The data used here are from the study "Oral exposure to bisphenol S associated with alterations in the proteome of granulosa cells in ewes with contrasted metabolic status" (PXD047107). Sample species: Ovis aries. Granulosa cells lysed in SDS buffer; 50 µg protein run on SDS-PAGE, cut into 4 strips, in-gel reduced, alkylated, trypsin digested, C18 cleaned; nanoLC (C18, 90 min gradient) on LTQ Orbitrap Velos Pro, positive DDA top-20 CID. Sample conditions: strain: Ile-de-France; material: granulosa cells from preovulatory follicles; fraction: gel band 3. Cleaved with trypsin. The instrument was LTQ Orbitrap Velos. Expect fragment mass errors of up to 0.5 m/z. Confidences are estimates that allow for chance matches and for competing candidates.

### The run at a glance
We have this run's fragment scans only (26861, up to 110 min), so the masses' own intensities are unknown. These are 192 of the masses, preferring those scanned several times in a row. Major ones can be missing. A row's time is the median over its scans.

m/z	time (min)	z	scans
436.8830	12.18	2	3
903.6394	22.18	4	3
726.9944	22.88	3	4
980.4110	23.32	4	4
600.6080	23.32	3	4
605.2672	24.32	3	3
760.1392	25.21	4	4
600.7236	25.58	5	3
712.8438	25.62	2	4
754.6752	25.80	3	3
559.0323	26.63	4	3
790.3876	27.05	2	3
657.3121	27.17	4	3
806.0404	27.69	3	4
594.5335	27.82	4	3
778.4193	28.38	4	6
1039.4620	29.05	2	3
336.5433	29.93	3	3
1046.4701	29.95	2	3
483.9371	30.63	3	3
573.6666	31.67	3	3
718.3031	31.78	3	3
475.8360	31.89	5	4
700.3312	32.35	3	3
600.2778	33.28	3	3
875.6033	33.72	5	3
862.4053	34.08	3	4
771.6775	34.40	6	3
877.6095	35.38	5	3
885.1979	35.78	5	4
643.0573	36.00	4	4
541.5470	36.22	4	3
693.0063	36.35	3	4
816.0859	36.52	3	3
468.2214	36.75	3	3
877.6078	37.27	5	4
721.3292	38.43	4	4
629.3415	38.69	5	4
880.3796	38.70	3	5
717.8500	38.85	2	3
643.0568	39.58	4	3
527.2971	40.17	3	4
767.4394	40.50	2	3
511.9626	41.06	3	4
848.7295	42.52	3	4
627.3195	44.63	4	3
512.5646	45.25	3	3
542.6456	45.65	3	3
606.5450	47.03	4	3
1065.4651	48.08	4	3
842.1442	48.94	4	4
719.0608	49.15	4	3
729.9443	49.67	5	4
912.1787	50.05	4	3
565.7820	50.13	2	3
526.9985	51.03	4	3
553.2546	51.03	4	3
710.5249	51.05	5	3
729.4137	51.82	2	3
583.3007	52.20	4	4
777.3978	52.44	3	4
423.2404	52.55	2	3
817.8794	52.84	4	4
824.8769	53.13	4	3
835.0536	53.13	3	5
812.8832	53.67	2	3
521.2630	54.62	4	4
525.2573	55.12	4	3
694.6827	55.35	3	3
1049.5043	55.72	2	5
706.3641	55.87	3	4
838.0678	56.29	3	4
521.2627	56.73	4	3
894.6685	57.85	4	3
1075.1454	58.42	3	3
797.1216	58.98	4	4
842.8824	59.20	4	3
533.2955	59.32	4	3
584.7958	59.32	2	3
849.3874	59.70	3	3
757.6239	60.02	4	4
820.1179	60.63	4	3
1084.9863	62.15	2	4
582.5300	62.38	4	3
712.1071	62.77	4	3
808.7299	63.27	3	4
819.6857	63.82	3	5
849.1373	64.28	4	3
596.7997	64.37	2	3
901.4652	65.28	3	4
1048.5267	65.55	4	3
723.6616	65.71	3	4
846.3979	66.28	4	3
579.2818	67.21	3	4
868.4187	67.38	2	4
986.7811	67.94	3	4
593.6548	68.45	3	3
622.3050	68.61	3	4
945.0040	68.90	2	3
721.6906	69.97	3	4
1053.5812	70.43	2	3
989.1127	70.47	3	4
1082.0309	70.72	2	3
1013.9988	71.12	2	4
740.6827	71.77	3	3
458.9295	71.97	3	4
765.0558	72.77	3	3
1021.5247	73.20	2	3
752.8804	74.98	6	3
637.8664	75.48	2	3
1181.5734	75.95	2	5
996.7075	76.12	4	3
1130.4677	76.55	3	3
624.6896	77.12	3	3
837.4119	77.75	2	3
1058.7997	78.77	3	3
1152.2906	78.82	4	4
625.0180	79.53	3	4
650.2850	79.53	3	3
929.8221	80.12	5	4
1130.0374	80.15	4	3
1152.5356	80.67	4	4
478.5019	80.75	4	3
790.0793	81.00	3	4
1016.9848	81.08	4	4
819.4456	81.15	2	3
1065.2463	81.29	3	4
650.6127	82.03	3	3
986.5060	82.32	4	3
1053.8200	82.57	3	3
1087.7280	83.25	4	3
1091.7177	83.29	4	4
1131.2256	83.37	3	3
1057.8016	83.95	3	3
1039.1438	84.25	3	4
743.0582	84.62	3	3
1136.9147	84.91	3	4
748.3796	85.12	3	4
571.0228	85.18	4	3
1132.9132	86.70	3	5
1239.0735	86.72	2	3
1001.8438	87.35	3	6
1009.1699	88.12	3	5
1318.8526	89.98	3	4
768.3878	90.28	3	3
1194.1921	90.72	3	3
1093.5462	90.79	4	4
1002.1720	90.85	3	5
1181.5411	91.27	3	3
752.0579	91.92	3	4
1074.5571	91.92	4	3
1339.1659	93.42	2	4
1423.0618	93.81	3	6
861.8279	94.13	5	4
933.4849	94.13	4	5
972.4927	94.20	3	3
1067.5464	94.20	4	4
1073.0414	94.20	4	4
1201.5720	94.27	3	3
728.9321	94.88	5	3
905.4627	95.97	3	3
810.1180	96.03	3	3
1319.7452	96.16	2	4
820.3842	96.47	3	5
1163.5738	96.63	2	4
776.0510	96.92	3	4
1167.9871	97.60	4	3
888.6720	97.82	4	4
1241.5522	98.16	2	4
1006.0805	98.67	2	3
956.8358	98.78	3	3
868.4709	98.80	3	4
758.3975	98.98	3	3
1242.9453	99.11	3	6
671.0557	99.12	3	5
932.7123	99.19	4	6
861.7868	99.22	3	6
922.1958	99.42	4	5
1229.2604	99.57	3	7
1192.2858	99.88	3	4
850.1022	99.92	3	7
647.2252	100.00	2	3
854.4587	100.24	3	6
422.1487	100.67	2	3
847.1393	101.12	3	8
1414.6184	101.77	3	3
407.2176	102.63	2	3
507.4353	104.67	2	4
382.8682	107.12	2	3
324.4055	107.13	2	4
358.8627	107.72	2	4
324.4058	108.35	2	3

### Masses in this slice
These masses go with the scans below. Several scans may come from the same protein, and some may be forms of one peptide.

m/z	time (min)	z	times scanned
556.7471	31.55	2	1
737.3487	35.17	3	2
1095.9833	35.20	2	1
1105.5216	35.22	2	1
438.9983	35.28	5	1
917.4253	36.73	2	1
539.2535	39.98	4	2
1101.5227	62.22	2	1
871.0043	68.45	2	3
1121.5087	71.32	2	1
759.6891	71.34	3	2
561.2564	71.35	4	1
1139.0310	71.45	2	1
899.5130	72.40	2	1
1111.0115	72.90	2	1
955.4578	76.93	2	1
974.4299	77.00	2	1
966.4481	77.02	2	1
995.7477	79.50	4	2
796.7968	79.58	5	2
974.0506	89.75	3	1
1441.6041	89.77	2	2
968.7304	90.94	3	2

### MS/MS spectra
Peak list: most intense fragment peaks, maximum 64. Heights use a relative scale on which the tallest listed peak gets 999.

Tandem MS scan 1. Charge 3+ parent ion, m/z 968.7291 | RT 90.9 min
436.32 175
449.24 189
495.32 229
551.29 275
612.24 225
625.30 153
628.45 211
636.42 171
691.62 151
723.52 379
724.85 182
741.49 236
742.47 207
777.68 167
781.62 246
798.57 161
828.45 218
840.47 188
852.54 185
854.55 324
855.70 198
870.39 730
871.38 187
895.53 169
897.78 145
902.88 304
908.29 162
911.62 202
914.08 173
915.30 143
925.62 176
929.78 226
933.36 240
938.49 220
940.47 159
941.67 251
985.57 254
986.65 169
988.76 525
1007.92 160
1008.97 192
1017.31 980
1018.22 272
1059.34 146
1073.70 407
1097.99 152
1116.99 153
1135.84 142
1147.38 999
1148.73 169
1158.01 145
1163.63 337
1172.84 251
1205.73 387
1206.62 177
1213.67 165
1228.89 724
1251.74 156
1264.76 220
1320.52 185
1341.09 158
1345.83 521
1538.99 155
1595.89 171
Shortlist: none found

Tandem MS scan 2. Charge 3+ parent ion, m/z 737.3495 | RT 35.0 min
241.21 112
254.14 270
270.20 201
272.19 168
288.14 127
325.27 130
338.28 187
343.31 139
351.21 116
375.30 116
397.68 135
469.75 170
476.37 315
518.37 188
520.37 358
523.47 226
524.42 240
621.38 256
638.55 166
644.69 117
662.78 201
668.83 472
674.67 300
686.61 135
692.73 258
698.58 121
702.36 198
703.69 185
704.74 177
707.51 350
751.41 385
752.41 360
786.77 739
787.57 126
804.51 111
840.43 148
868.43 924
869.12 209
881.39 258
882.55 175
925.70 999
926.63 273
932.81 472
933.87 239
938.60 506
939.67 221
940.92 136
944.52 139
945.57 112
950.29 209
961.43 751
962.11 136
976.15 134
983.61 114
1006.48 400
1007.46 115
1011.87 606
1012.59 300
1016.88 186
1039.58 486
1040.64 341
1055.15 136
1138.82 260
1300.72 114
Shortlist:
  TSTADYASFKVTGENDK[Carbamidomethyl]YR (85%)
  TSTADYASFKVTGEND[Carbamidomethyl]KYR (5%)
Source protein: Fibrinogen gamma chain (FGG, A0AC11BYL8)
Marked peaks (top candidate): 338.28 (y2); 523.47 (y3); 638.55 (y4); 881.39 (y6); 938.60 (y7); 1039.58 (y8); 520.37 (y8++); 1138.82 (y9); 707.51 (y11++); 786.77 (y13++); 925.70 (y15++); 961.43 (y16++); 1011.87 (y17++); 1055.15 (y18++); 476.37 (b5); 944.52 (b9); 272.19 (b3-H2O); 343.31 (b4-H2O); 621.38 (b6-H2O or y4-NH3); 882.55 (y6 M+1); 939.67 (y7 M+1); 1040.64 (y8 M+1)

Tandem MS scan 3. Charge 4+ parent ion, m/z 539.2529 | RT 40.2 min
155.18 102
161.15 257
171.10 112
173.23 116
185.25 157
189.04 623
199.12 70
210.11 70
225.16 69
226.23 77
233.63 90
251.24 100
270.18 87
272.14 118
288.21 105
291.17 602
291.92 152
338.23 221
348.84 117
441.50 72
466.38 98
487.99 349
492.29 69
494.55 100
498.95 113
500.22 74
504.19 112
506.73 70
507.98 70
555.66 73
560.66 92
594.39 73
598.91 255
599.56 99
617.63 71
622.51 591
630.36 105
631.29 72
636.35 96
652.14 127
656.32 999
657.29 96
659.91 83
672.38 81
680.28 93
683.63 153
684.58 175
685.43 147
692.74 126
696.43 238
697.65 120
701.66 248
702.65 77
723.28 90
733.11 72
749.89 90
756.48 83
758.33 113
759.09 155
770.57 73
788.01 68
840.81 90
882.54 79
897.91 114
Relative to scan 2, this peptide measures about 56.04 Da lighter. The peaks in common include that scan's y2. Moved by the same mass, divided by the ion's charge: scan 2's y7 to 882.54, y8++ to 492.29, y13++ to 758.33, y15++ to 897.91.
Shortlist:
  TSTADYASFKVTGEN[Deamidated]DKYR (95%)
Source protein: Fibrinogen gamma chain (FGG, A0AC11BYL8)
Marked peaks: 338.23 (y2); 466.38 (y3); 291.17 (y4++); 696.43 (y5); 348.84 (y5++); 882.54 (y7); 492.29 (y8++); 723.28 (y12++); 758.33 (y13++); 897.91 (y15++); 598.91 (y15+++); 622.51 (y16+++); 189.04 (b2); 171.10 (b2-H2O); 272.14 (b3-H2O); 161.15 (a2); 656.32 (y17+++ or b13-H2O++)

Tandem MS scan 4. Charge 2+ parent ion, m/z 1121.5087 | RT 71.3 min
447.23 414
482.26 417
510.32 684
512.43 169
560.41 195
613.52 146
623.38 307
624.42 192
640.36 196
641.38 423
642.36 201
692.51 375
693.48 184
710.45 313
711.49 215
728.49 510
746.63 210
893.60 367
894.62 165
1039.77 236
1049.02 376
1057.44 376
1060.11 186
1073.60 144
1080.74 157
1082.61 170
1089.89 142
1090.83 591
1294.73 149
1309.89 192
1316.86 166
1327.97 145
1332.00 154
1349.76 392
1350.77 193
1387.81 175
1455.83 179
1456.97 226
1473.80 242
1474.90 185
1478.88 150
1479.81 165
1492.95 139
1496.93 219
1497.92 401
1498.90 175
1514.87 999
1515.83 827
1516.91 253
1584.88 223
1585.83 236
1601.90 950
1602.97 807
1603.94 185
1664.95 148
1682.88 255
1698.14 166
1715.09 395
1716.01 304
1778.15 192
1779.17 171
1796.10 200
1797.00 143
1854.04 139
Shortlist:
  EGFGHLSPTGNTEFWLGNEK and a sodium ion in place of a proton (+21.982 Da), position not fixed by the fragments (40%)
  something else (60%)
Source protein: Fibrinogen gamma chain (FGG, A0AC11BYL8), if the peptide is right
Marked peaks: 447.23 (y4); 560.41 (y5); 746.63 (y6); 893.60 (y7); 1316.86 (y11); 1514.87 (y13); 1601.90 (y14); 1715.09 (y15); 1057.44 (y19++); 641.38 (b6); 728.49 (b7); 1349.76 (b13); 1682.88 (b15); 1796.10 (b16); 1584.88 (y14-NH3); 510.32 (b5-H2O); 623.38 (b6-H2O); 710.45 (b7-H2O); 1479.81 (b14-NH3); 1664.95 (b15-H2O); 613.52 (a6); 642.36 (b6 M+1); 894.62 (y7 M+1); 1350.77 (b13 M+1); 1515.83 (y13 M+1); 1585.83 (y14-NH3 M+1); 1602.97 (y14 M+1); 1716.01 (y15 M+1); 1797.00 (b16 M+1)

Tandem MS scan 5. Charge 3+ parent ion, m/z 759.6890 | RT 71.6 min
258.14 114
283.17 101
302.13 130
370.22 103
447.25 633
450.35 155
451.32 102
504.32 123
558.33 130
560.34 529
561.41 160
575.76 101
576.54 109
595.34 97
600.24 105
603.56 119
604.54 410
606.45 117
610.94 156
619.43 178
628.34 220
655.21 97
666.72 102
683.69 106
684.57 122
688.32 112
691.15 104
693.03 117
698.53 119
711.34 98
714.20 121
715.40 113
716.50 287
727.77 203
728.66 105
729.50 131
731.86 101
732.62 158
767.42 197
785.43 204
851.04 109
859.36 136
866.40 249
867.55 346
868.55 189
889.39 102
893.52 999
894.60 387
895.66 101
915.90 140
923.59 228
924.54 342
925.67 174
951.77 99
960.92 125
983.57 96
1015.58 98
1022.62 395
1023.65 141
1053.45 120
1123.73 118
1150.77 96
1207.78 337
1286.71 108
Shortlist:
  EGFGH[Carbamidomethyl]LSPTGNTEFWLGNEK (30%)
  [Carbamidomethyl]-EGFGHLSPTGNTEFWLGNEK (5%)
  something else (65%)
Source protein: Fibrinogen gamma chain (FGG, A0AC11BYL8), if the peptide is right
Marked peaks (top candidate): 447.25 (y4); 560.34 (y5); 893.52 (y7); 1022.62 (y8); 1123.73 (y9); 785.43 (b7); 983.57 (b9); 628.34 (b12++); 693.03 (b13++); 859.36 (b15++); 915.90 (b16++); 767.42 (b7-H2O); 619.43 (y10++ or b12-H2O++); 698.53 (y12++ or b6); 561.41 (y5 M+1); 894.60 (y7 M+1); 1023.65 (y8 M+1)

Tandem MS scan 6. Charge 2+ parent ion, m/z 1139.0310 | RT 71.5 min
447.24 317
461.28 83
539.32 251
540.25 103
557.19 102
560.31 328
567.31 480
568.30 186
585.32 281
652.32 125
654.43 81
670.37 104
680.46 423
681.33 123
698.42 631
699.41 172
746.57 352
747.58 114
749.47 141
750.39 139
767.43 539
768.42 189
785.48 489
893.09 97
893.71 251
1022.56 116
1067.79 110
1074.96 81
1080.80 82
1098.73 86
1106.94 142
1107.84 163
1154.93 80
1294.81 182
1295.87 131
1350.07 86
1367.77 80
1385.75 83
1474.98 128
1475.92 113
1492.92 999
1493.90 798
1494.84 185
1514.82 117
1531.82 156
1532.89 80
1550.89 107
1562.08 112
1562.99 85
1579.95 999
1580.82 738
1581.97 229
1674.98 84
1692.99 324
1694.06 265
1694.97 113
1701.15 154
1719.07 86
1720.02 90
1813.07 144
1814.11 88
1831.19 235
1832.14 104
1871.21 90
Shortlist:
  [Carbamidomethyl]-EGFGHLSPTGNTEFWLGNEK (40%)
  EGFGH[Carbamidomethyl]LSPTGNTEFWLGNEK (25%)
  something else (35%)
Source protein: Fibrinogen gamma chain (FGG, A0AC11BYL8), if the peptide is right
Marked peaks (top candidate): 447.24 (y4); 560.31 (y5); 746.57 (y6); 893.71 (y7); 1022.56 (y8); 1294.81 (y11); 1492.92 (y13); 1579.95 (y14); 1692.99 (y15); 585.32 (b5); 698.42 (b6); 785.48 (b7); 1154.93 (b11); 1531.82 (b14); 1831.19 (b16); 1674.98 (y15-H2O); 567.31 (b5-H2O); 680.46 (b6-H2O); 767.43 (b7-H2O); 1367.77 (b13-NH3); 1514.82 (b14-NH3); 670.37 (a6); 1813.07 (b16-H2O or y16-NH3); 568.30 (b5-H2O M+1); 681.33 (b6-H2O M+1); 699.41 (b6 M+1); 747.58 (y6 M+1); 768.42 (b7-H2O M+1); 1295.87 (y11 M+1); 1493.90 (y13 M+1); 1532.89 (b14 M+1); 1580.82 (y14 M+1); 1694.06 (y15 M+1); 1832.14 (b16 M+1)

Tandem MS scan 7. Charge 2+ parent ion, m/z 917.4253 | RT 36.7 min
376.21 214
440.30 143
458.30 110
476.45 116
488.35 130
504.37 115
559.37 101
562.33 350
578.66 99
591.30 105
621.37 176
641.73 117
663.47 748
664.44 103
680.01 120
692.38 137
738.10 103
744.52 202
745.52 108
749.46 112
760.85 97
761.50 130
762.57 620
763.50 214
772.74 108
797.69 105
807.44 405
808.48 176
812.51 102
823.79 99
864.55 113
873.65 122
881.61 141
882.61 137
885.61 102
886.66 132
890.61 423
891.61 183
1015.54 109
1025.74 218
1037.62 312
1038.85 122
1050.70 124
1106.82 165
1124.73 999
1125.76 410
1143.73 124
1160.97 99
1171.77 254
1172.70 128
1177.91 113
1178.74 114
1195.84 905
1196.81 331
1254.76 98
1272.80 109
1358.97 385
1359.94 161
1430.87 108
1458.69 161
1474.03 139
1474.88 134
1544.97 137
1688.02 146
Against scan 2, this peptide measures about 376.19 Da lighter. Shared peaks include scan 2's b5. Shifted by that mass, divided by the ion's charge: scan 2's y7 to 562.33 (y5 here), y8 to 663.47 (y6 here), y9 to 762.57 (y7 here), y17++ to 823.79 (y15++ here).
Shortlist:
  TSTADYASFKVTGENDK (99%)
Source protein: Fibrinogen gamma chain (FGG, A0AC11BYL8)
Marked peaks: 376.21 (y3); 562.33 (y5); 663.47 (y6); 762.57 (y7); 890.61 (y8); 1037.62 (y9); 1124.73 (y10); 1195.84 (y11); 1358.97 (y12); 680.01 (y12++); 1474.03 (y13); 1544.97 (y14); 823.79 (y15++); 476.45 (b5); 797.69 (b8); 1171.77 (b11); 1272.80 (b12); 1458.69 (b14); 1688.02 (b16); 488.35 (y4-NH3); 744.52 (y7-H2O); 873.65 (y8-NH3); 1178.74 (y11-NH3); 458.30 (b5-H2O); 621.37 (b6-H2O); 692.38 (b7-H2O); 1254.76 (b12-H2O); 664.44 (y6 M+1); 745.52 (y7-H2O M+1); 763.50 (y7 M+1); 891.61 (y8 M+1); 1125.76 (y10 M+1); 1172.70 (b11 M+1); 1196.81 (y11 M+1); 1359.94 (y12 M+1); 1474.88 (y13 M+1)

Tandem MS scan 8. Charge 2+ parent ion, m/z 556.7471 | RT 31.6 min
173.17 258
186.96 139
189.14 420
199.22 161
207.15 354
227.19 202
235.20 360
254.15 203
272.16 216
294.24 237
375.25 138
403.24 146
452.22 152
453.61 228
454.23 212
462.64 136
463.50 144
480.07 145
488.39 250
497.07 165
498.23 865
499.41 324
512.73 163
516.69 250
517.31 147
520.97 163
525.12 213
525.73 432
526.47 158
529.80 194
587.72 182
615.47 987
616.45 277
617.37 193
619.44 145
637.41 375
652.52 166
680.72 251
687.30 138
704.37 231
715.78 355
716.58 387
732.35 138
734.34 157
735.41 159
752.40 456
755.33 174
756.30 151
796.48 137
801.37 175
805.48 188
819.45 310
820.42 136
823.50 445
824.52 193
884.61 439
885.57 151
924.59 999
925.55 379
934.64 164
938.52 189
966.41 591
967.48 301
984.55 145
Compared with scan 7, this peptide measures about 721.36 Da lighter. Shifted by that mass: scan 7's b16 to 966.41 (b9 here), y13 to 752.40 (y6 here), y14 to 823.50 (y7 here).
Shortlist:
  TSTADYASFK with a sodium ion in place of a proton (+21.982 Da) (unlocalised) (90%)
Source protein: Fibrinogen gamma chain (FGG, A0AC11BYL8)
Marked peaks: 294.24 (y2); 452.22 (y4); 615.47 (y5); 752.40 (y6); 823.50 (y7); 924.59 (y8); 189.14 (b2); 498.23 (b5); 732.35 (b7); 819.45 (b8); 966.41 (b9); 734.34 (y6-H2O); 735.41 (y6-NH3); 272.16 (b3-H2O); 801.37 (b8-H2O); 704.37 (a7); 499.41 (b5 M+1); 616.45 (y5 M+1); 820.42 (b8 M+1); 824.52 (y7 M+1); 925.55 (y8 M+1); 967.48 (b9 M+1)

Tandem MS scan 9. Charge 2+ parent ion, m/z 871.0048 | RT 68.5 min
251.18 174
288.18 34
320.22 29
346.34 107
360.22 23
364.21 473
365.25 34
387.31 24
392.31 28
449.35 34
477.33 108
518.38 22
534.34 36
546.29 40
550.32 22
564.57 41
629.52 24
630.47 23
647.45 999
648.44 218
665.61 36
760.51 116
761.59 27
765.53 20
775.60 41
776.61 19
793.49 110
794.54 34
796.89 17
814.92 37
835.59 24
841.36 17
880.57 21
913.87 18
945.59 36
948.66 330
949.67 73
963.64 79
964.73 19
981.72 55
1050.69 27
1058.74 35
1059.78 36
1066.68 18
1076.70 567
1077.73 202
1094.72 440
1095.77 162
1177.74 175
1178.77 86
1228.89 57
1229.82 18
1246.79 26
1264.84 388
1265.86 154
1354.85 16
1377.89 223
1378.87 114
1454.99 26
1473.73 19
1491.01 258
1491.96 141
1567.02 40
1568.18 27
Shortlist:
  IHLISTQSTIPYVLR (99%)
Source protein: Fibrinogen gamma chain (FGG, A0AC11BYL8)
Marked peaks: 288.18 (y2); 387.31 (y3); 550.32 (y4); 647.45 (y5); 760.51 (y6); 948.66 (y8); 1076.70 (y9); 1177.74 (y10); 1264.84 (y11); 1377.89 (y12); 1491.01 (y13); 251.18 (b2); 364.21 (b3); 477.33 (b4); 564.57 (b5); 665.61 (b6); 793.49 (b7); 880.57 (b8); 981.72 (b9); 1094.72 (b10); 1354.85 (b12); 1567.02 (b14); 629.52 (y5-H2O); 1058.74 (y9-H2O); 1059.78 (y9-NH3); 1246.79 (y11-H2O); 346.34 (b3-H2O); 546.29 (b5-H2O); 775.60 (b7-H2O); 963.64 (b9-H2O); 449.35 (a4); 765.53 (a7); 365.25 (b3 M+1); 648.44 (y5 M+1); 761.59 (y6 M+1); 794.54 (b7 M+1); 949.67 (y8 M+1); 1077.73 (y9 M+1); 1095.77 (b10 M+1); 1178.77 (y10 M+1); 1265.86 (y11 M+1); 1378.87 (y12 M+1); 1491.96 (y13 M+1); 1568.18 (b14 M+1)

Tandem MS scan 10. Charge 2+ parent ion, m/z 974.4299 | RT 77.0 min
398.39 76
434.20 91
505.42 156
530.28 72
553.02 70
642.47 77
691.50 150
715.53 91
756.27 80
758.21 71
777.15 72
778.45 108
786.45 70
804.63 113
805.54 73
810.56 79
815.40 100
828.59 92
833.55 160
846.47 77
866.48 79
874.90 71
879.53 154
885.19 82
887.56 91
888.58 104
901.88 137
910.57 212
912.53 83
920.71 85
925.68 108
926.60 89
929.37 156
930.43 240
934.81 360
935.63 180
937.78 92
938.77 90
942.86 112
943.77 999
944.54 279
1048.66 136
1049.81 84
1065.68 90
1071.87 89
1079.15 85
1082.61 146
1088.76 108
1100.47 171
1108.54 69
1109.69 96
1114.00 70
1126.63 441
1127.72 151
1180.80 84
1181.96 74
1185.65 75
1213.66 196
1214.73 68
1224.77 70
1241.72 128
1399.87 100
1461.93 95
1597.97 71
Shortlist:
  SSTPNGYDNGIIWATWK with a calcium ion in place of two protons (+37.947 Da) (unlocalised) (90%)
Source protein: Fibrinogen gamma chain (FGG, A0AC11BYL8)
Marked peaks: 505.42 (y4); 691.50 (y5); 804.63 (y6); 1088.76 (y9); 1241.72 (y10); 887.56 (y15++); 786.45 (y6-H2O); 1224.77 (y10-NH3); 1126.63 (b11-H2O); 805.54 (y6 M+1); 1127.72 (b11-H2O M+1)

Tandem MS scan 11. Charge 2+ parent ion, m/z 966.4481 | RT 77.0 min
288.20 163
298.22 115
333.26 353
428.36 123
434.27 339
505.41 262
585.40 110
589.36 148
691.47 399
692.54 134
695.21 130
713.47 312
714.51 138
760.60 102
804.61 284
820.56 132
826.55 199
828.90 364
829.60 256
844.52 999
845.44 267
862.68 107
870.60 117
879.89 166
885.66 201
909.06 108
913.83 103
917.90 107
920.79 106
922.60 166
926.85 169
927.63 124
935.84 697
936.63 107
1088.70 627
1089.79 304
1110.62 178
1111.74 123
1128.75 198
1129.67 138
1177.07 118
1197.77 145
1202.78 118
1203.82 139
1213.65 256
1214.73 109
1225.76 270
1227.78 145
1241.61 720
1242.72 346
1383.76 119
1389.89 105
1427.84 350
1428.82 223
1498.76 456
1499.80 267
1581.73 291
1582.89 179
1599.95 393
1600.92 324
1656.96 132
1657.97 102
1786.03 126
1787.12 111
Relative to scan 10, this peptide measures about 15.96 Da lighter. The peaks in common include that scan's y4, y5, y6 and y9. Moved by the same mass: scan 10's y10 to 1225.76.
Shortlist:
  SSTPNGYDNGIIWATWK + a sodium ion in place of a proton (+21.982 Da) (site open) (90%)
Source protein: Fibrinogen gamma chain (FGG, A0AC11BYL8)
Marked peaks: 333.26 (y2); 434.27 (y3); 505.41 (y4); 691.47 (y5); 804.61 (y6); 1088.70 (y9); 1225.76 (y10); 695.21 (y11++); 1656.96 (y14); 828.90 (y14++); 844.52 (b8); 1241.61 (b12); 1427.84 (b13); 1498.76 (b14); 1599.95 (b15); 1786.03 (b16); 1110.62 (b11-H2O); 1581.73 (b15-H2O); 1213.65 (a12); 692.54 (y5 M+1); 845.44 (b8 M+1); 1089.79 (y9 M+1); 1111.74 (b11-H2O M+1); 1242.72 (b12 M+1); 1428.82 (b13 M+1); 1499.80 (b14 M+1); 1582.89 (b15-H2O M+1); 1600.92 (b15 M+1); 1657.97 (y14 M+1); 1787.12 (b16 M+1)

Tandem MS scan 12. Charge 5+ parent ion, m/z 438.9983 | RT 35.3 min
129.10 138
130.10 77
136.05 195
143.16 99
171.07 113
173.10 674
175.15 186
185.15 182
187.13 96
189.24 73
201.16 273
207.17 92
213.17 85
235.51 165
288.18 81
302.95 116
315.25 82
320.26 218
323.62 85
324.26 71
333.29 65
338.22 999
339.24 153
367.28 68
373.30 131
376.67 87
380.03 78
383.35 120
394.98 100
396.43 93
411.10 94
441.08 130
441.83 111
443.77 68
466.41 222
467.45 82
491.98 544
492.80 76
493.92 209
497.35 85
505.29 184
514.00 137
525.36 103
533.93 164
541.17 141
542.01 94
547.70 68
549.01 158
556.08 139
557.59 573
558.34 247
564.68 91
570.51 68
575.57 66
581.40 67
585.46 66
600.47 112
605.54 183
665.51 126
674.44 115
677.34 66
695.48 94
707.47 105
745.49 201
Relative to scan 3, this peptide measures about 36.97 Da heavier. Shared peaks include that scan's b2, y2 and y3.
Shortlist:
  TSTADYASFKVTGENDKYR and a calcium ion in place of two protons (+37.947 Da), position not fixed by the fragments (90%)
Source protein: Fibrinogen gamma chain (FGG, A0AC11BYL8)
Marked peaks: 175.15 (y1); 338.22 (y2); 466.41 (y3); 581.40 (y4); 695.48 (y5); 189.24 (b2); 556.08 (b10++); 171.07 (b2-H2O); 333.29 (a4); 491.98 (b9++ or y8++); 605.54 (y10++ or b11++); 136.05 (immonium Y); 467.45 (y3 M+1)

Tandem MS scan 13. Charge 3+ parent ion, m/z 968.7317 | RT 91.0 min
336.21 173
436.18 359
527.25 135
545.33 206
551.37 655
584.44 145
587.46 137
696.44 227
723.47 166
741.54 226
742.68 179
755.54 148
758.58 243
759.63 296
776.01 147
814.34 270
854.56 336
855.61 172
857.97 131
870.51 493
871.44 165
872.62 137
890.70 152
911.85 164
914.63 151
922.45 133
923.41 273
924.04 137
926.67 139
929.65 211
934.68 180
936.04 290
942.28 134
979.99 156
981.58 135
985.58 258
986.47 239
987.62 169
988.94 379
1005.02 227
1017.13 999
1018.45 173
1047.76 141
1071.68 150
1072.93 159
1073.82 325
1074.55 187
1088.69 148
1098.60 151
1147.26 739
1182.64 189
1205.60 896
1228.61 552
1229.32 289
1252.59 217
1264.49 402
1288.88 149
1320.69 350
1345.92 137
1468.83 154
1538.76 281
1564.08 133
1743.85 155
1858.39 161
Shortlist:
  LTYAYFIGGDAGDAFDGYDFGDDSSDK plus a sodium ion in place of a proton (+21.982 Da), site not determined (90%)
Source protein: Fibrinogen gamma chain (FGG, A0AC11BYL8)
Marked peaks: 436.18 (y4); 551.37 (y5); 723.47 (y7); 870.51 (y8); 985.58 (y9); 1205.60 (y11); 1320.69 (y12); 1538.76 (y14); 1017.13 (y20++); 1073.82 (y21++); 1147.26 (y22++); 1228.61 (y23++); 1264.49 (y24++); 1345.92 (y25++); 759.63 (b6); 929.65 (b8); 741.54 (b6-H2O); 854.56 (b7-H2O); 584.44 (a5); 855.61 (b7-H2O M+1); 871.44 (y8 M+1)

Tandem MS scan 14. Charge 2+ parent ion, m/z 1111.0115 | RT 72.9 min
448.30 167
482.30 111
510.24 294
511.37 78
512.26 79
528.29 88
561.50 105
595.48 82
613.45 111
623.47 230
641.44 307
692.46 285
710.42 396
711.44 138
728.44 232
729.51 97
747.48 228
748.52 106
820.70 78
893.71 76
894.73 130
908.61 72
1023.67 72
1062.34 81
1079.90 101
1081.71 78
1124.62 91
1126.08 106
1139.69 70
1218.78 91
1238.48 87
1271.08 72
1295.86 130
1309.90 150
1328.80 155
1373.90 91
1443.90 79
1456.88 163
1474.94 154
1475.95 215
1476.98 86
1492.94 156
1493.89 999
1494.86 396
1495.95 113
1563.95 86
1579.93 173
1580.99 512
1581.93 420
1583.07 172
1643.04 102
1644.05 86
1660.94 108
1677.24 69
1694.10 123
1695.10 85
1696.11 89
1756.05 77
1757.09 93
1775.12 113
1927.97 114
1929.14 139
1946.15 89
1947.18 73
Shortlist:
  EGFGHLSPTGNTEFWLGN[Deamidated]EK (95%)
Source protein: Fibrinogen gamma chain (FGG, A0AC11BYL8)
Marked peaks: 448.30 (y4); 561.50 (y5); 747.48 (y6); 894.73 (y7); 1023.67 (y8); 1124.62 (y9); 1295.86 (y11); 1493.89 (y13); 1580.99 (y14); 1694.10 (y15); 528.29 (b5); 641.44 (b6); 728.44 (b7); 1474.94 (b14); 1660.94 (b15); 1946.15 (b18); 1475.95 (y13-H2O); 1563.95 (y14-NH3); 1677.24 (y15-NH3); 510.24 (b5-H2O); 623.47 (b6-H2O); 710.42 (b7-H2O); 908.61 (b9-H2O); 1309.90 (b13-H2O); 1456.88 (b14-H2O); 1643.04 (b15-H2O); 1756.05 (b16-H2O); 1757.09 (b16-NH3); 1927.97 (b18-H2O); 613.45 (a6); 511.37 (b5-H2O M+1); 711.44 (b7-H2O M+1); 729.51 (b7 M+1); 748.52 (y6 M+1); 1476.98 (y13-H2O M+1); 1494.86 (y13 M+1); 1581.93 (y14 M+1); 1644.05 (b15-H2O M+1); 1695.10 (y15 M+1); 1947.18 (b18 M+1)

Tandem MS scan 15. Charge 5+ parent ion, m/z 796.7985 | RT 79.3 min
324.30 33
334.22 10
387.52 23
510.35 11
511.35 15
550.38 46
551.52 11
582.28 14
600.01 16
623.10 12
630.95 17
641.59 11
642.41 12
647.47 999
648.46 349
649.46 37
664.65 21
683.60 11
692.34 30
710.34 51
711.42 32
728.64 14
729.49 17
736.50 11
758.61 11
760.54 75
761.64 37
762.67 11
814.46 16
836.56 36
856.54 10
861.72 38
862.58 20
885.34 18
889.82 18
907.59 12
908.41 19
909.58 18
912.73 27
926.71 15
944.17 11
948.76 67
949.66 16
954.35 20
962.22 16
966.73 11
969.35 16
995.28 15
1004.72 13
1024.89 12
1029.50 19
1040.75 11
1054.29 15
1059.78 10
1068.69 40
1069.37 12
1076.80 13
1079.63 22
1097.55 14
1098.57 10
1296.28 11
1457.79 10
Shortlist: not identified

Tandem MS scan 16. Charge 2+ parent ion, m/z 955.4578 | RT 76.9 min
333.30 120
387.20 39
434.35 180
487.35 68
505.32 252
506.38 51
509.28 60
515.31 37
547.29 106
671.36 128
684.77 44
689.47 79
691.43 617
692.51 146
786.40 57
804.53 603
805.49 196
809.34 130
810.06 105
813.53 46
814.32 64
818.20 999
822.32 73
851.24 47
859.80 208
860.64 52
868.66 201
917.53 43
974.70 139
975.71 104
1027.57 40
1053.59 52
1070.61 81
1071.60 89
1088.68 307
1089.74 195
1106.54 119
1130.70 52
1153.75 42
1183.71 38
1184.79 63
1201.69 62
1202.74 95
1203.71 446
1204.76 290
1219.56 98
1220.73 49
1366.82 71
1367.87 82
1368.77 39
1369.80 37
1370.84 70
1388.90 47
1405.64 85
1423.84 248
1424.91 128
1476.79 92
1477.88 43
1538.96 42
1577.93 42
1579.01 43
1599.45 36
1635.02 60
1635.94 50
Compared with scan 11, the neutral mass is about 21.98 Da lighter. Recurring here: scan 11's y2, y3, y4, y5, y6 and y9. Shifted by that mass: scan 11's b8 to 822.32, b12 to 1219.56, b13 to 1405.64, b14 to 1476.79, b15 to 1577.93.
Shortlist:
  SSTPNGYDNGIIWATWK (99%)
Source protein: Fibrinogen gamma chain (FGG, A0AC11BYL8)
Marked peaks: 333.30 (y2); 434.35 (y3); 505.32 (y4); 691.43 (y5); 804.53 (y6); 917.53 (y7); 974.70 (y8); 1088.68 (y9); 1203.71 (y10); 1366.82 (y11); 1423.84 (y12); 1635.02 (y14); 818.20 (y14++); 868.66 (y15++); 822.32 (b8); 1106.54 (b11); 1219.56 (b12); 1405.64 (b13); 1476.79 (b14); 1577.93 (b15); 1070.61 (y9-H2O); 1071.60 (y9-NH3); 689.47 (b7-H2O); 1201.69 (b12-H2O); 506.38 (y4 M+1); 692.51 (y5 M+1); 805.49 (y6 M+1); 975.71 (y8 M+1); 1089.74 (y9 M+1); 1204.76 (y10 M+1); 1220.73 (b12 M+1); 1424.91 (y12 M+1); 1477.88 (b14 M+1); 1579.01 (b15 M+1); 1635.94 (y14 M+1)

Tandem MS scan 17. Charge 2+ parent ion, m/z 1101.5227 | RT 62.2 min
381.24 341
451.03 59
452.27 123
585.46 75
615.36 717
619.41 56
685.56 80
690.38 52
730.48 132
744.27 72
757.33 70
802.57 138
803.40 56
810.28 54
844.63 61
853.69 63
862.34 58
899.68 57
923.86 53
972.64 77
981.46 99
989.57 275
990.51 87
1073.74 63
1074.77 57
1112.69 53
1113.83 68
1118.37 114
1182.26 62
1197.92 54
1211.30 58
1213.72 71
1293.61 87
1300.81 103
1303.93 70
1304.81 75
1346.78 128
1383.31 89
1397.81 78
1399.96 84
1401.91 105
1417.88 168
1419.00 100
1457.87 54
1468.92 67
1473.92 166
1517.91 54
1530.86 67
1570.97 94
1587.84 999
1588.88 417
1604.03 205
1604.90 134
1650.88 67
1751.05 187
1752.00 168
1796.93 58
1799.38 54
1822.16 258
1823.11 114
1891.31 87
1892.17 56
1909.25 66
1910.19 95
Compared with scan 8, this peptide measures about 1089.55 Da heavier. Recurring here: that scan's y4 and y5. Shifted by that mass: that scan's b5 to 1587.84 (b14 here), b7 to 1822.16 (b16 here), b8 to 1909.25 (b17 here).
Shortlist:
  IQLEDWNGRTSTADYASFK (99%)
Source protein: Fibrinogen gamma chain (FGG, A0AC11BYL8)
Marked peaks: 381.24 (y3); 452.27 (y4); 615.36 (y5); 730.48 (y6); 989.57 (y9); 1303.93 (y12); 1417.88 (y13); 1604.03 (y14); 802.57 (y14++); 899.68 (b7); 1112.69 (b9); 1213.72 (b10); 1300.81 (b11); 1401.91 (b12); 1587.84 (b14); 1751.05 (b15); 1822.16 (b16); 1909.25 (b17); 1073.74 (y10-NH3); 1399.96 (y13-H2O); 1570.97 (b14-NH3); 990.51 (y9 M+1); 1419.00 (y13 M+1); 1588.88 (b14 M+1); 1604.90 (y14 M+1); 1752.00 (b15 M+1); 1823.11 (b16 M+1); 1910.19 (b17 M+1)

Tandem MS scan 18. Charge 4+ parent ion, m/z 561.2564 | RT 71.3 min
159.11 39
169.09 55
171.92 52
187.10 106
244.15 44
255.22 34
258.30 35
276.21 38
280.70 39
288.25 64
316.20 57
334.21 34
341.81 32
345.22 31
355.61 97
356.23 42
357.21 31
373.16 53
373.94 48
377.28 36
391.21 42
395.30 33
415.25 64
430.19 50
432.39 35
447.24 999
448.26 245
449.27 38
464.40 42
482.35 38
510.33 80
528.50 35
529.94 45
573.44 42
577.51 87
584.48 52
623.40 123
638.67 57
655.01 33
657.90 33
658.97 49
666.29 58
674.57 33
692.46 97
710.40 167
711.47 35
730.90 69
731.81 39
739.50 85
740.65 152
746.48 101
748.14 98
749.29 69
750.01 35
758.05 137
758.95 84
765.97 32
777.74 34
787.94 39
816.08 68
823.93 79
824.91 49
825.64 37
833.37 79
Shortlist:
  EGFGHLSPTGNTEFWLGNEK with a sodium ion in place of a proton (+21.982 Da) (unlocalised) (90%)
Source protein: Fibrinogen gamma chain (FGG, A0AC11BYL8)
Marked peaks: 276.21 (y2); 447.24 (y4); 746.48 (y6); 758.05 (y13++); 187.10 (b2); 334.21 (b3); 391.21 (b4); 169.09 (b2-H2O); 510.33 (b5-H2O); 623.40 (b6-H2O); 710.40 (b7-H2O); 448.26 (y4 M+1); 711.47 (b7-H2O M+1)

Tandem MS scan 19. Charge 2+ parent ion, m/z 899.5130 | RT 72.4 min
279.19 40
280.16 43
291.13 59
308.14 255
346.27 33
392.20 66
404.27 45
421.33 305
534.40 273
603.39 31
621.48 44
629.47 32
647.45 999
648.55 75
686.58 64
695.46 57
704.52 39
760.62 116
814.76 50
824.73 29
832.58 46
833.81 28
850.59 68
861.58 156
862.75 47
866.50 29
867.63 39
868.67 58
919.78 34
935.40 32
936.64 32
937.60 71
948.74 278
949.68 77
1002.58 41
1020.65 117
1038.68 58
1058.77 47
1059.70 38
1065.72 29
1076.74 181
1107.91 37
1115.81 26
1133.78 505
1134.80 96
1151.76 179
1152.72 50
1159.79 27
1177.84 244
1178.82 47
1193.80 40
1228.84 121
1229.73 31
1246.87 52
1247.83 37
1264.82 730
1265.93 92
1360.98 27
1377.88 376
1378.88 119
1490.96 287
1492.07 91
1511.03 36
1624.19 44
Relative to scan 9, this peptide measures about 57.02 Da heavier. Recurring here: scan 9's y5, y6, y8, y9, y10, y11, y12 and y13. Moved by the same mass: scan 9's b2 to 308.14, b3 to 421.33, b4 to 534.40, b5 to 621.48, b7 to 850.59.
Shortlist:
  [Carbamidomethyl]-IHLISTQSTIPYVLR (70%)
  IH[Carbamidomethyl]LISTQSTIPYVLR (15%)
  something else (15%)
Source protein: Fibrinogen gamma chain (FGG, A0AC11BYL8)
Marked peaks (top candidate): 647.45 (y5); 760.62 (y6); 861.58 (y7); 948.74 (y8); 1076.74 (y9); 1177.84 (y10); 1264.82 (y11); 1377.88 (y12); 1490.96 (y13); 814.76 (y14++); 308.14 (b2); 421.33 (b3); 534.40 (b4); 621.48 (b5); 850.59 (b7); 937.60 (b8); 1038.68 (b9); 1151.76 (b10); 1511.03 (b13); 629.47 (y5-H2O); 1058.77 (y9-H2O); 1159.79 (y10-H2O); 1246.87 (y11-H2O); 603.39 (b5-H2O); 704.52 (b6-H2O); 832.58 (b7-H2O); 1020.65 (b9-H2O); 1133.78 (b10-H2O); 648.55 (y5 M+1); 862.75 (y7 M+1); 949.68 (y8 M+1); 1134.80 (b10-H2O M+1); 1152.72 (b10 M+1); 1178.82 (y10 M+1); 1265.93 (y11 M+1); 1378.88 (y12 M+1); 1492.07 (y13 M+1)

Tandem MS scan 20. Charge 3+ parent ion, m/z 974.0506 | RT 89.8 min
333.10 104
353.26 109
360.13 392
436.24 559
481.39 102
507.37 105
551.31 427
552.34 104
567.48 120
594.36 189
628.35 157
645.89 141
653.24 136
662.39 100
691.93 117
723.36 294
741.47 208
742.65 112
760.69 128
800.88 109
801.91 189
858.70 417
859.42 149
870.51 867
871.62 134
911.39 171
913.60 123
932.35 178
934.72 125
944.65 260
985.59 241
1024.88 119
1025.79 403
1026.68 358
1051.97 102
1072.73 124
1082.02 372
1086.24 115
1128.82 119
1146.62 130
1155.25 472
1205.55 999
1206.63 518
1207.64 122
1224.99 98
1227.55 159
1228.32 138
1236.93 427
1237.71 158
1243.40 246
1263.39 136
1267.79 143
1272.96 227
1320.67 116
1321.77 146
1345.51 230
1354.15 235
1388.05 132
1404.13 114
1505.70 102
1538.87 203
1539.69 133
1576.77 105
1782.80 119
Shortlist:
  LTYAYFIGGDAGDAFDGYDFGDDSSDK with a calcium ion in place of two protons (+37.947 Da) (unlocalised) (40%)
  something else (60%)
Source protein: Fibrinogen gamma chain (FGG, A0AC11BYL8), if the peptide is right
Marked peaks: 436.24 (y4); 551.31 (y5); 723.36 (y7); 870.51 (y8); 985.59 (y9); 1205.55 (y11); 1320.67 (y12); 1024.88 (y20++); 1155.25 (y22++); 1236.93 (y23++); 1404.13 (y26++); 691.93 (b13++); 800.88 (b15++); 858.70 (b16++); 1025.79 (b19++); 1243.40 (b23++); 1227.55 (y23-H2O++); 594.36 (b5-H2O); 741.47 (b6-H2O); 552.34 (y5 M+1); 742.65 (b6-H2O M+1); 871.62 (y8 M+1); 1206.63 (y11 M+1)

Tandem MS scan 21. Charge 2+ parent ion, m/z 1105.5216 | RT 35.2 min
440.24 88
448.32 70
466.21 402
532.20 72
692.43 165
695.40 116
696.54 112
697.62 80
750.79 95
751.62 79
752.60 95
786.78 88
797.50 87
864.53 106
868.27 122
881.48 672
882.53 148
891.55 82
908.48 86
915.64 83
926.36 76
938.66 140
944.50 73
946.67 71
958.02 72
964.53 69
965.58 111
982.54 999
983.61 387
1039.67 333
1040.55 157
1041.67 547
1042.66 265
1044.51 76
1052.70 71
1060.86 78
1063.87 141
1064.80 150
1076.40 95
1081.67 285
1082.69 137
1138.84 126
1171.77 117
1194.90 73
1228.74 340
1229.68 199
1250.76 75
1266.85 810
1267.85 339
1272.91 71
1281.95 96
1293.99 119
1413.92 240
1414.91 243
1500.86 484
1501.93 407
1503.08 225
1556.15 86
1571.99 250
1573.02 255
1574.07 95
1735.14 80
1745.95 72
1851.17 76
Compared with scan 7, the neutral mass is about 376.19 Da heavier. Shared peaks include scan 7's b8. Shifted by that mass: scan 7's y8 to 1266.85 (y10 here), y9 to 1413.92 (y11 here), y10 to 1500.86 (y12 here), y11 to 1571.99 (y13 here), y12 to 1735.14 (y14 here).
Shortlist:
  TSTADYASFK[Carbamidomethyl]VTGENDKYR (75%)
  something else (25%)
Source protein: Fibrinogen gamma chain (FGG, A0AC11BYL8), if the peptide is right
Marked peaks: 466.21 (y3); 695.40 (y5); 881.48 (y7); 982.54 (y8); 1081.67 (y9); 1266.85 (y10); 1413.92 (y11); 1500.86 (y12); 1571.99 (y13); 786.78 (y13++); 1735.14 (y14); 868.27 (y14++); 797.50 (b8); 944.50 (b9); 1228.74 (b11); 864.53 (y7-NH3); 964.53 (y8-H2O); 965.58 (y8-NH3); 692.43 (b7-H2O); 882.53 (y7 M+1); 983.61 (y8 M+1); 1082.69 (y9 M+1); 1229.68 (b11 M+1); 1267.85 (y10 M+1); 1414.91 (y11 M+1); 1501.93 (y12 M+1); 1573.02 (y13 M+1)

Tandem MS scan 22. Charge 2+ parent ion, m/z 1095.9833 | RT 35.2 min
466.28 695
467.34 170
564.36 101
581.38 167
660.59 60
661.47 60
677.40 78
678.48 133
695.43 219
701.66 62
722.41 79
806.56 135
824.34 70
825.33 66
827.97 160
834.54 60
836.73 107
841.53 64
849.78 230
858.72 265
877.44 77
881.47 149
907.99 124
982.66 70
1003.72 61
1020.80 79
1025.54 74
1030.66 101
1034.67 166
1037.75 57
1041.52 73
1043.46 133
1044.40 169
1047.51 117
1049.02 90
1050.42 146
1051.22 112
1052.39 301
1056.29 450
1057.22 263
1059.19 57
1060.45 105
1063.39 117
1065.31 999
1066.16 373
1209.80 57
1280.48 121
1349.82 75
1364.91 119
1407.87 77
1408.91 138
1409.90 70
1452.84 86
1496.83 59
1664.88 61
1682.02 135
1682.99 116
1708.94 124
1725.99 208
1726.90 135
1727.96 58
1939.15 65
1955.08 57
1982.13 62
The same neutral mass as scan 12, at another charge and at about the same time. The peaks in common include that scan's y3, y4 and y5.
Shortlist:
  TSTADYASFKVTGENDKYR plus a calcium ion in place of two protons (+37.947 Da), site not determined (90%)
Source protein: Fibrinogen gamma chain (FGG, A0AC11BYL8)
Marked peaks: 466.28 (y3); 581.38 (y4); 695.43 (y5); 824.34 (y6); 881.47 (y7); 982.66 (y8); 1209.80 (y10); 722.41 (y12++); 564.36 (y4-NH3); 678.48 (y5-NH3); 467.34 (y3 M+1)

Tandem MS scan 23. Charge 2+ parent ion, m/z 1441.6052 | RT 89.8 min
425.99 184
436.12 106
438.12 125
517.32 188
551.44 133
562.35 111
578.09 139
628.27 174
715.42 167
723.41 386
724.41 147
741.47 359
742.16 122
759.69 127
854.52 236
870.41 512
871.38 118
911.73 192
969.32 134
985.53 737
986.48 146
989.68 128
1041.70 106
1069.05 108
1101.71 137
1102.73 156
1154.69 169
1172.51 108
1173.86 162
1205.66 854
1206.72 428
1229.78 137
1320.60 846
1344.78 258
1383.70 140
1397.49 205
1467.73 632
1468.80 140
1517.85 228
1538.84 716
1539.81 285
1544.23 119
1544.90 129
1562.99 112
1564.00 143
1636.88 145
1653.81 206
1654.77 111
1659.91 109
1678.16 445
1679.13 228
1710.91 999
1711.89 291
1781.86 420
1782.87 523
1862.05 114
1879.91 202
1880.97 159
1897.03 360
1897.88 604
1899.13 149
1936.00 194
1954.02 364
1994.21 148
Relative to scan 13, the neutral mass is about 21.98 Da lighter. The peaks in common include scan 13's b6, y5, y7, y8, y9, y11, y12 and y14.
Shortlist:
  LTYAYFIGGDAGDAFDGYDFGDDSSDK (99%)
Source protein: Fibrinogen gamma chain (FGG, A0AC11BYL8)
Marked peaks: 551.44 (y5); 723.41 (y7); 870.41 (y8); 985.53 (y9); 1205.66 (y11); 1320.60 (y12); 1467.73 (y13); 1538.84 (y14); 1653.81 (y15); 1710.91 (y16); 1781.86 (y17); 1897.03 (y18); 1954.02 (y19); 759.69 (b6); 1101.71 (b10); 1172.51 (b11); 1229.78 (b12); 1344.78 (b13); 1562.99 (b15); 1678.16 (b16); 1897.88 (b18); 741.47 (b6-H2O); 854.52 (b7-H2O); 911.73 (b8-H2O); 1154.69 (b11-H2O); 1544.90 (b15-H2O); 1659.91 (b16-H2O); 1879.91 (b18-H2O or y18-NH3); 724.41 (y7 M+1); 871.38 (y8 M+1); 1206.72 (y11 M+1); 1468.80 (y13 M+1); 1539.81 (y14 M+1); 1654.77 (y15 M+1); 1679.13 (b16 M+1); 1711.89 (y16 M+1); 1782.87 (y17 M+1)

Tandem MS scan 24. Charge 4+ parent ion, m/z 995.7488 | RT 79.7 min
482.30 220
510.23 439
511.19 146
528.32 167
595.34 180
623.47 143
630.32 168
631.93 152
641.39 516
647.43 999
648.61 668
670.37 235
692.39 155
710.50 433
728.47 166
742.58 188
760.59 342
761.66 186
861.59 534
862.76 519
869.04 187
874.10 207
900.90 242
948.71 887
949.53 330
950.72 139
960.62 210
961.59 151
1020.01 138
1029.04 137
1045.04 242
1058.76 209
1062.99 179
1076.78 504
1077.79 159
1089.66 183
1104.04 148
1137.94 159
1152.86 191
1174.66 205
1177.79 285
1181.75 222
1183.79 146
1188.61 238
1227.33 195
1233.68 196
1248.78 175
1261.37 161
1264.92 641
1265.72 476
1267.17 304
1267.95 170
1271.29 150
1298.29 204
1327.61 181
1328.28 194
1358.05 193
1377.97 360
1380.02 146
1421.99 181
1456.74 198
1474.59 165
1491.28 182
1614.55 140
Against scan 9, the neutral mass is about 2238.97 Da heavier. Shared peaks include scan 9's y5, y6, y8, y9, y10, y11 and y12.
Shortlist:
  EGFGHLSPTGNTEFWLGNEKIHLISTQSTIPYVLR, carrying a potassium ion in place of a proton (+37.956 Da) at an undetermined site (90%)
Source protein: Fibrinogen gamma chain (FGG, A0AC11BYL8)
Marked peaks: 647.43 (y5); 760.59 (y6); 861.59 (y7); 948.71 (y8); 1076.78 (y9); 1177.79 (y10); 1264.92 (y11); 1377.97 (y12); 528.32 (b5); 641.39 (b6); 728.47 (b7); 742.58 (y6-H2O); 1058.76 (y9-H2O); 623.47 (b6-H2O); 710.50 (b7-H2O); 1456.74 (b14-H2O); 1327.61 (y22++ or b13); 761.66 (y6 M+1); 949.53 (y8 M+1); 1077.79 (y9 M+1); 1265.72 (y11 M+1)

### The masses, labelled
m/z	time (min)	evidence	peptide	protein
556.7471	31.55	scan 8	TSTADYASFK + a sodium ion in place of a proton (+21.982 Da) (site open)	FGG
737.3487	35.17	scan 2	TSTADYASFKVTGENDK[Carbamidomethyl]YR (site uncertain)	FGG
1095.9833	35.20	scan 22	TSTADYASFKVTGENDKYR, carrying a calcium ion in place of two protons (+37.947 Da) at an undetermined site	FGG
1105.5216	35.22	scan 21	TSTADYASFK[Carbamidomethyl]VTGENDKYR (uncertain)	FGG, if the peptide is right
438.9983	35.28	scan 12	TSTADYASFKVTGENDKYR, carrying a calcium ion in place of two protons (+37.947 Da) at an undetermined site	FGG
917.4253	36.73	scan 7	TSTADYASFKVTGENDK	FGG
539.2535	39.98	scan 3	TSTADYASFKVTGEN[Deamidated]DKYR	FGG
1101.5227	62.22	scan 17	IQLEDWNGRTSTADYASFK	FGG
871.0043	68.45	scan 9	IHLISTQSTIPYVLR	FGG
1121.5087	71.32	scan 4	EGFGHLSPTGNTEFWLGNEK plus a sodium ion in place of a proton (+21.982 Da), site not determined (only a guess)	FGG, if the peptide is right
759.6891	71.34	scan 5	EGFGH[Carbamidomethyl]LSPTGNTEFWLGNEK (only a guess)	FGG, if the peptide is right
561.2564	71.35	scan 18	EGFGHLSPTGNTEFWLGNEK with a sodium ion in place of a proton (+21.982 Da) (unlocalised)	FGG
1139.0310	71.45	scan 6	[Carbamidomethyl]-EGFGHLSPTGNTEFWLGNEK (only a guess)	FGG, if the peptide is right
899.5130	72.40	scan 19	[Carbamidomethyl]-IHLISTQSTIPYVLR (site uncertain)	FGG
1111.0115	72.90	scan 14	EGFGHLSPTGNTEFWLGN[Deamidated]EK	FGG
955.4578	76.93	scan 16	SSTPNGYDNGIIWATWK	FGG
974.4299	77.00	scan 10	SSTPNGYDNGIIWATWK, carrying a calcium ion in place of two protons (+37.947 Da) at an undetermined site	FGG
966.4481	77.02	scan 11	SSTPNGYDNGIIWATWK plus a sodium ion in place of a proton (+21.982 Da), site not determined	FGG
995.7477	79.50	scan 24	EGFGHLSPTGNTEFWLGNEKIHLISTQSTIPYVLR + a potassium ion in place of a proton (+37.956 Da) (site open)	FGG
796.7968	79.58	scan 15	no label	-
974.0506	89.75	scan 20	LTYAYFIGGDAGDAFDGYDFGDDSSDK, carrying a calcium ion in place of two protons (+37.947 Da) at an undetermined site (only a guess)	FGG, if the peptide is right
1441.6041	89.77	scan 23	LTYAYFIGGDAGDAFDGYDFGDDSSDK	FGG
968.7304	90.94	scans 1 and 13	LTYAYFIGGDAGDAFDGYDFGDDSSDK plus a sodium ion in place of a proton (+21.982 Da), site not determined	FGG

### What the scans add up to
- Scans 2, 3, 7, 8, 9, 10, 11, 12, 13, 14, 16, 17, 18, 19, 22, 23 and 24: 9 peptides of Fibrinogen gamma chain (FGG, A0AC11BYL8). These scans cover residues 237-326 and 381-397 of its 434 residues. Scans 4, 5, 6, 20 and 21 may belong here too.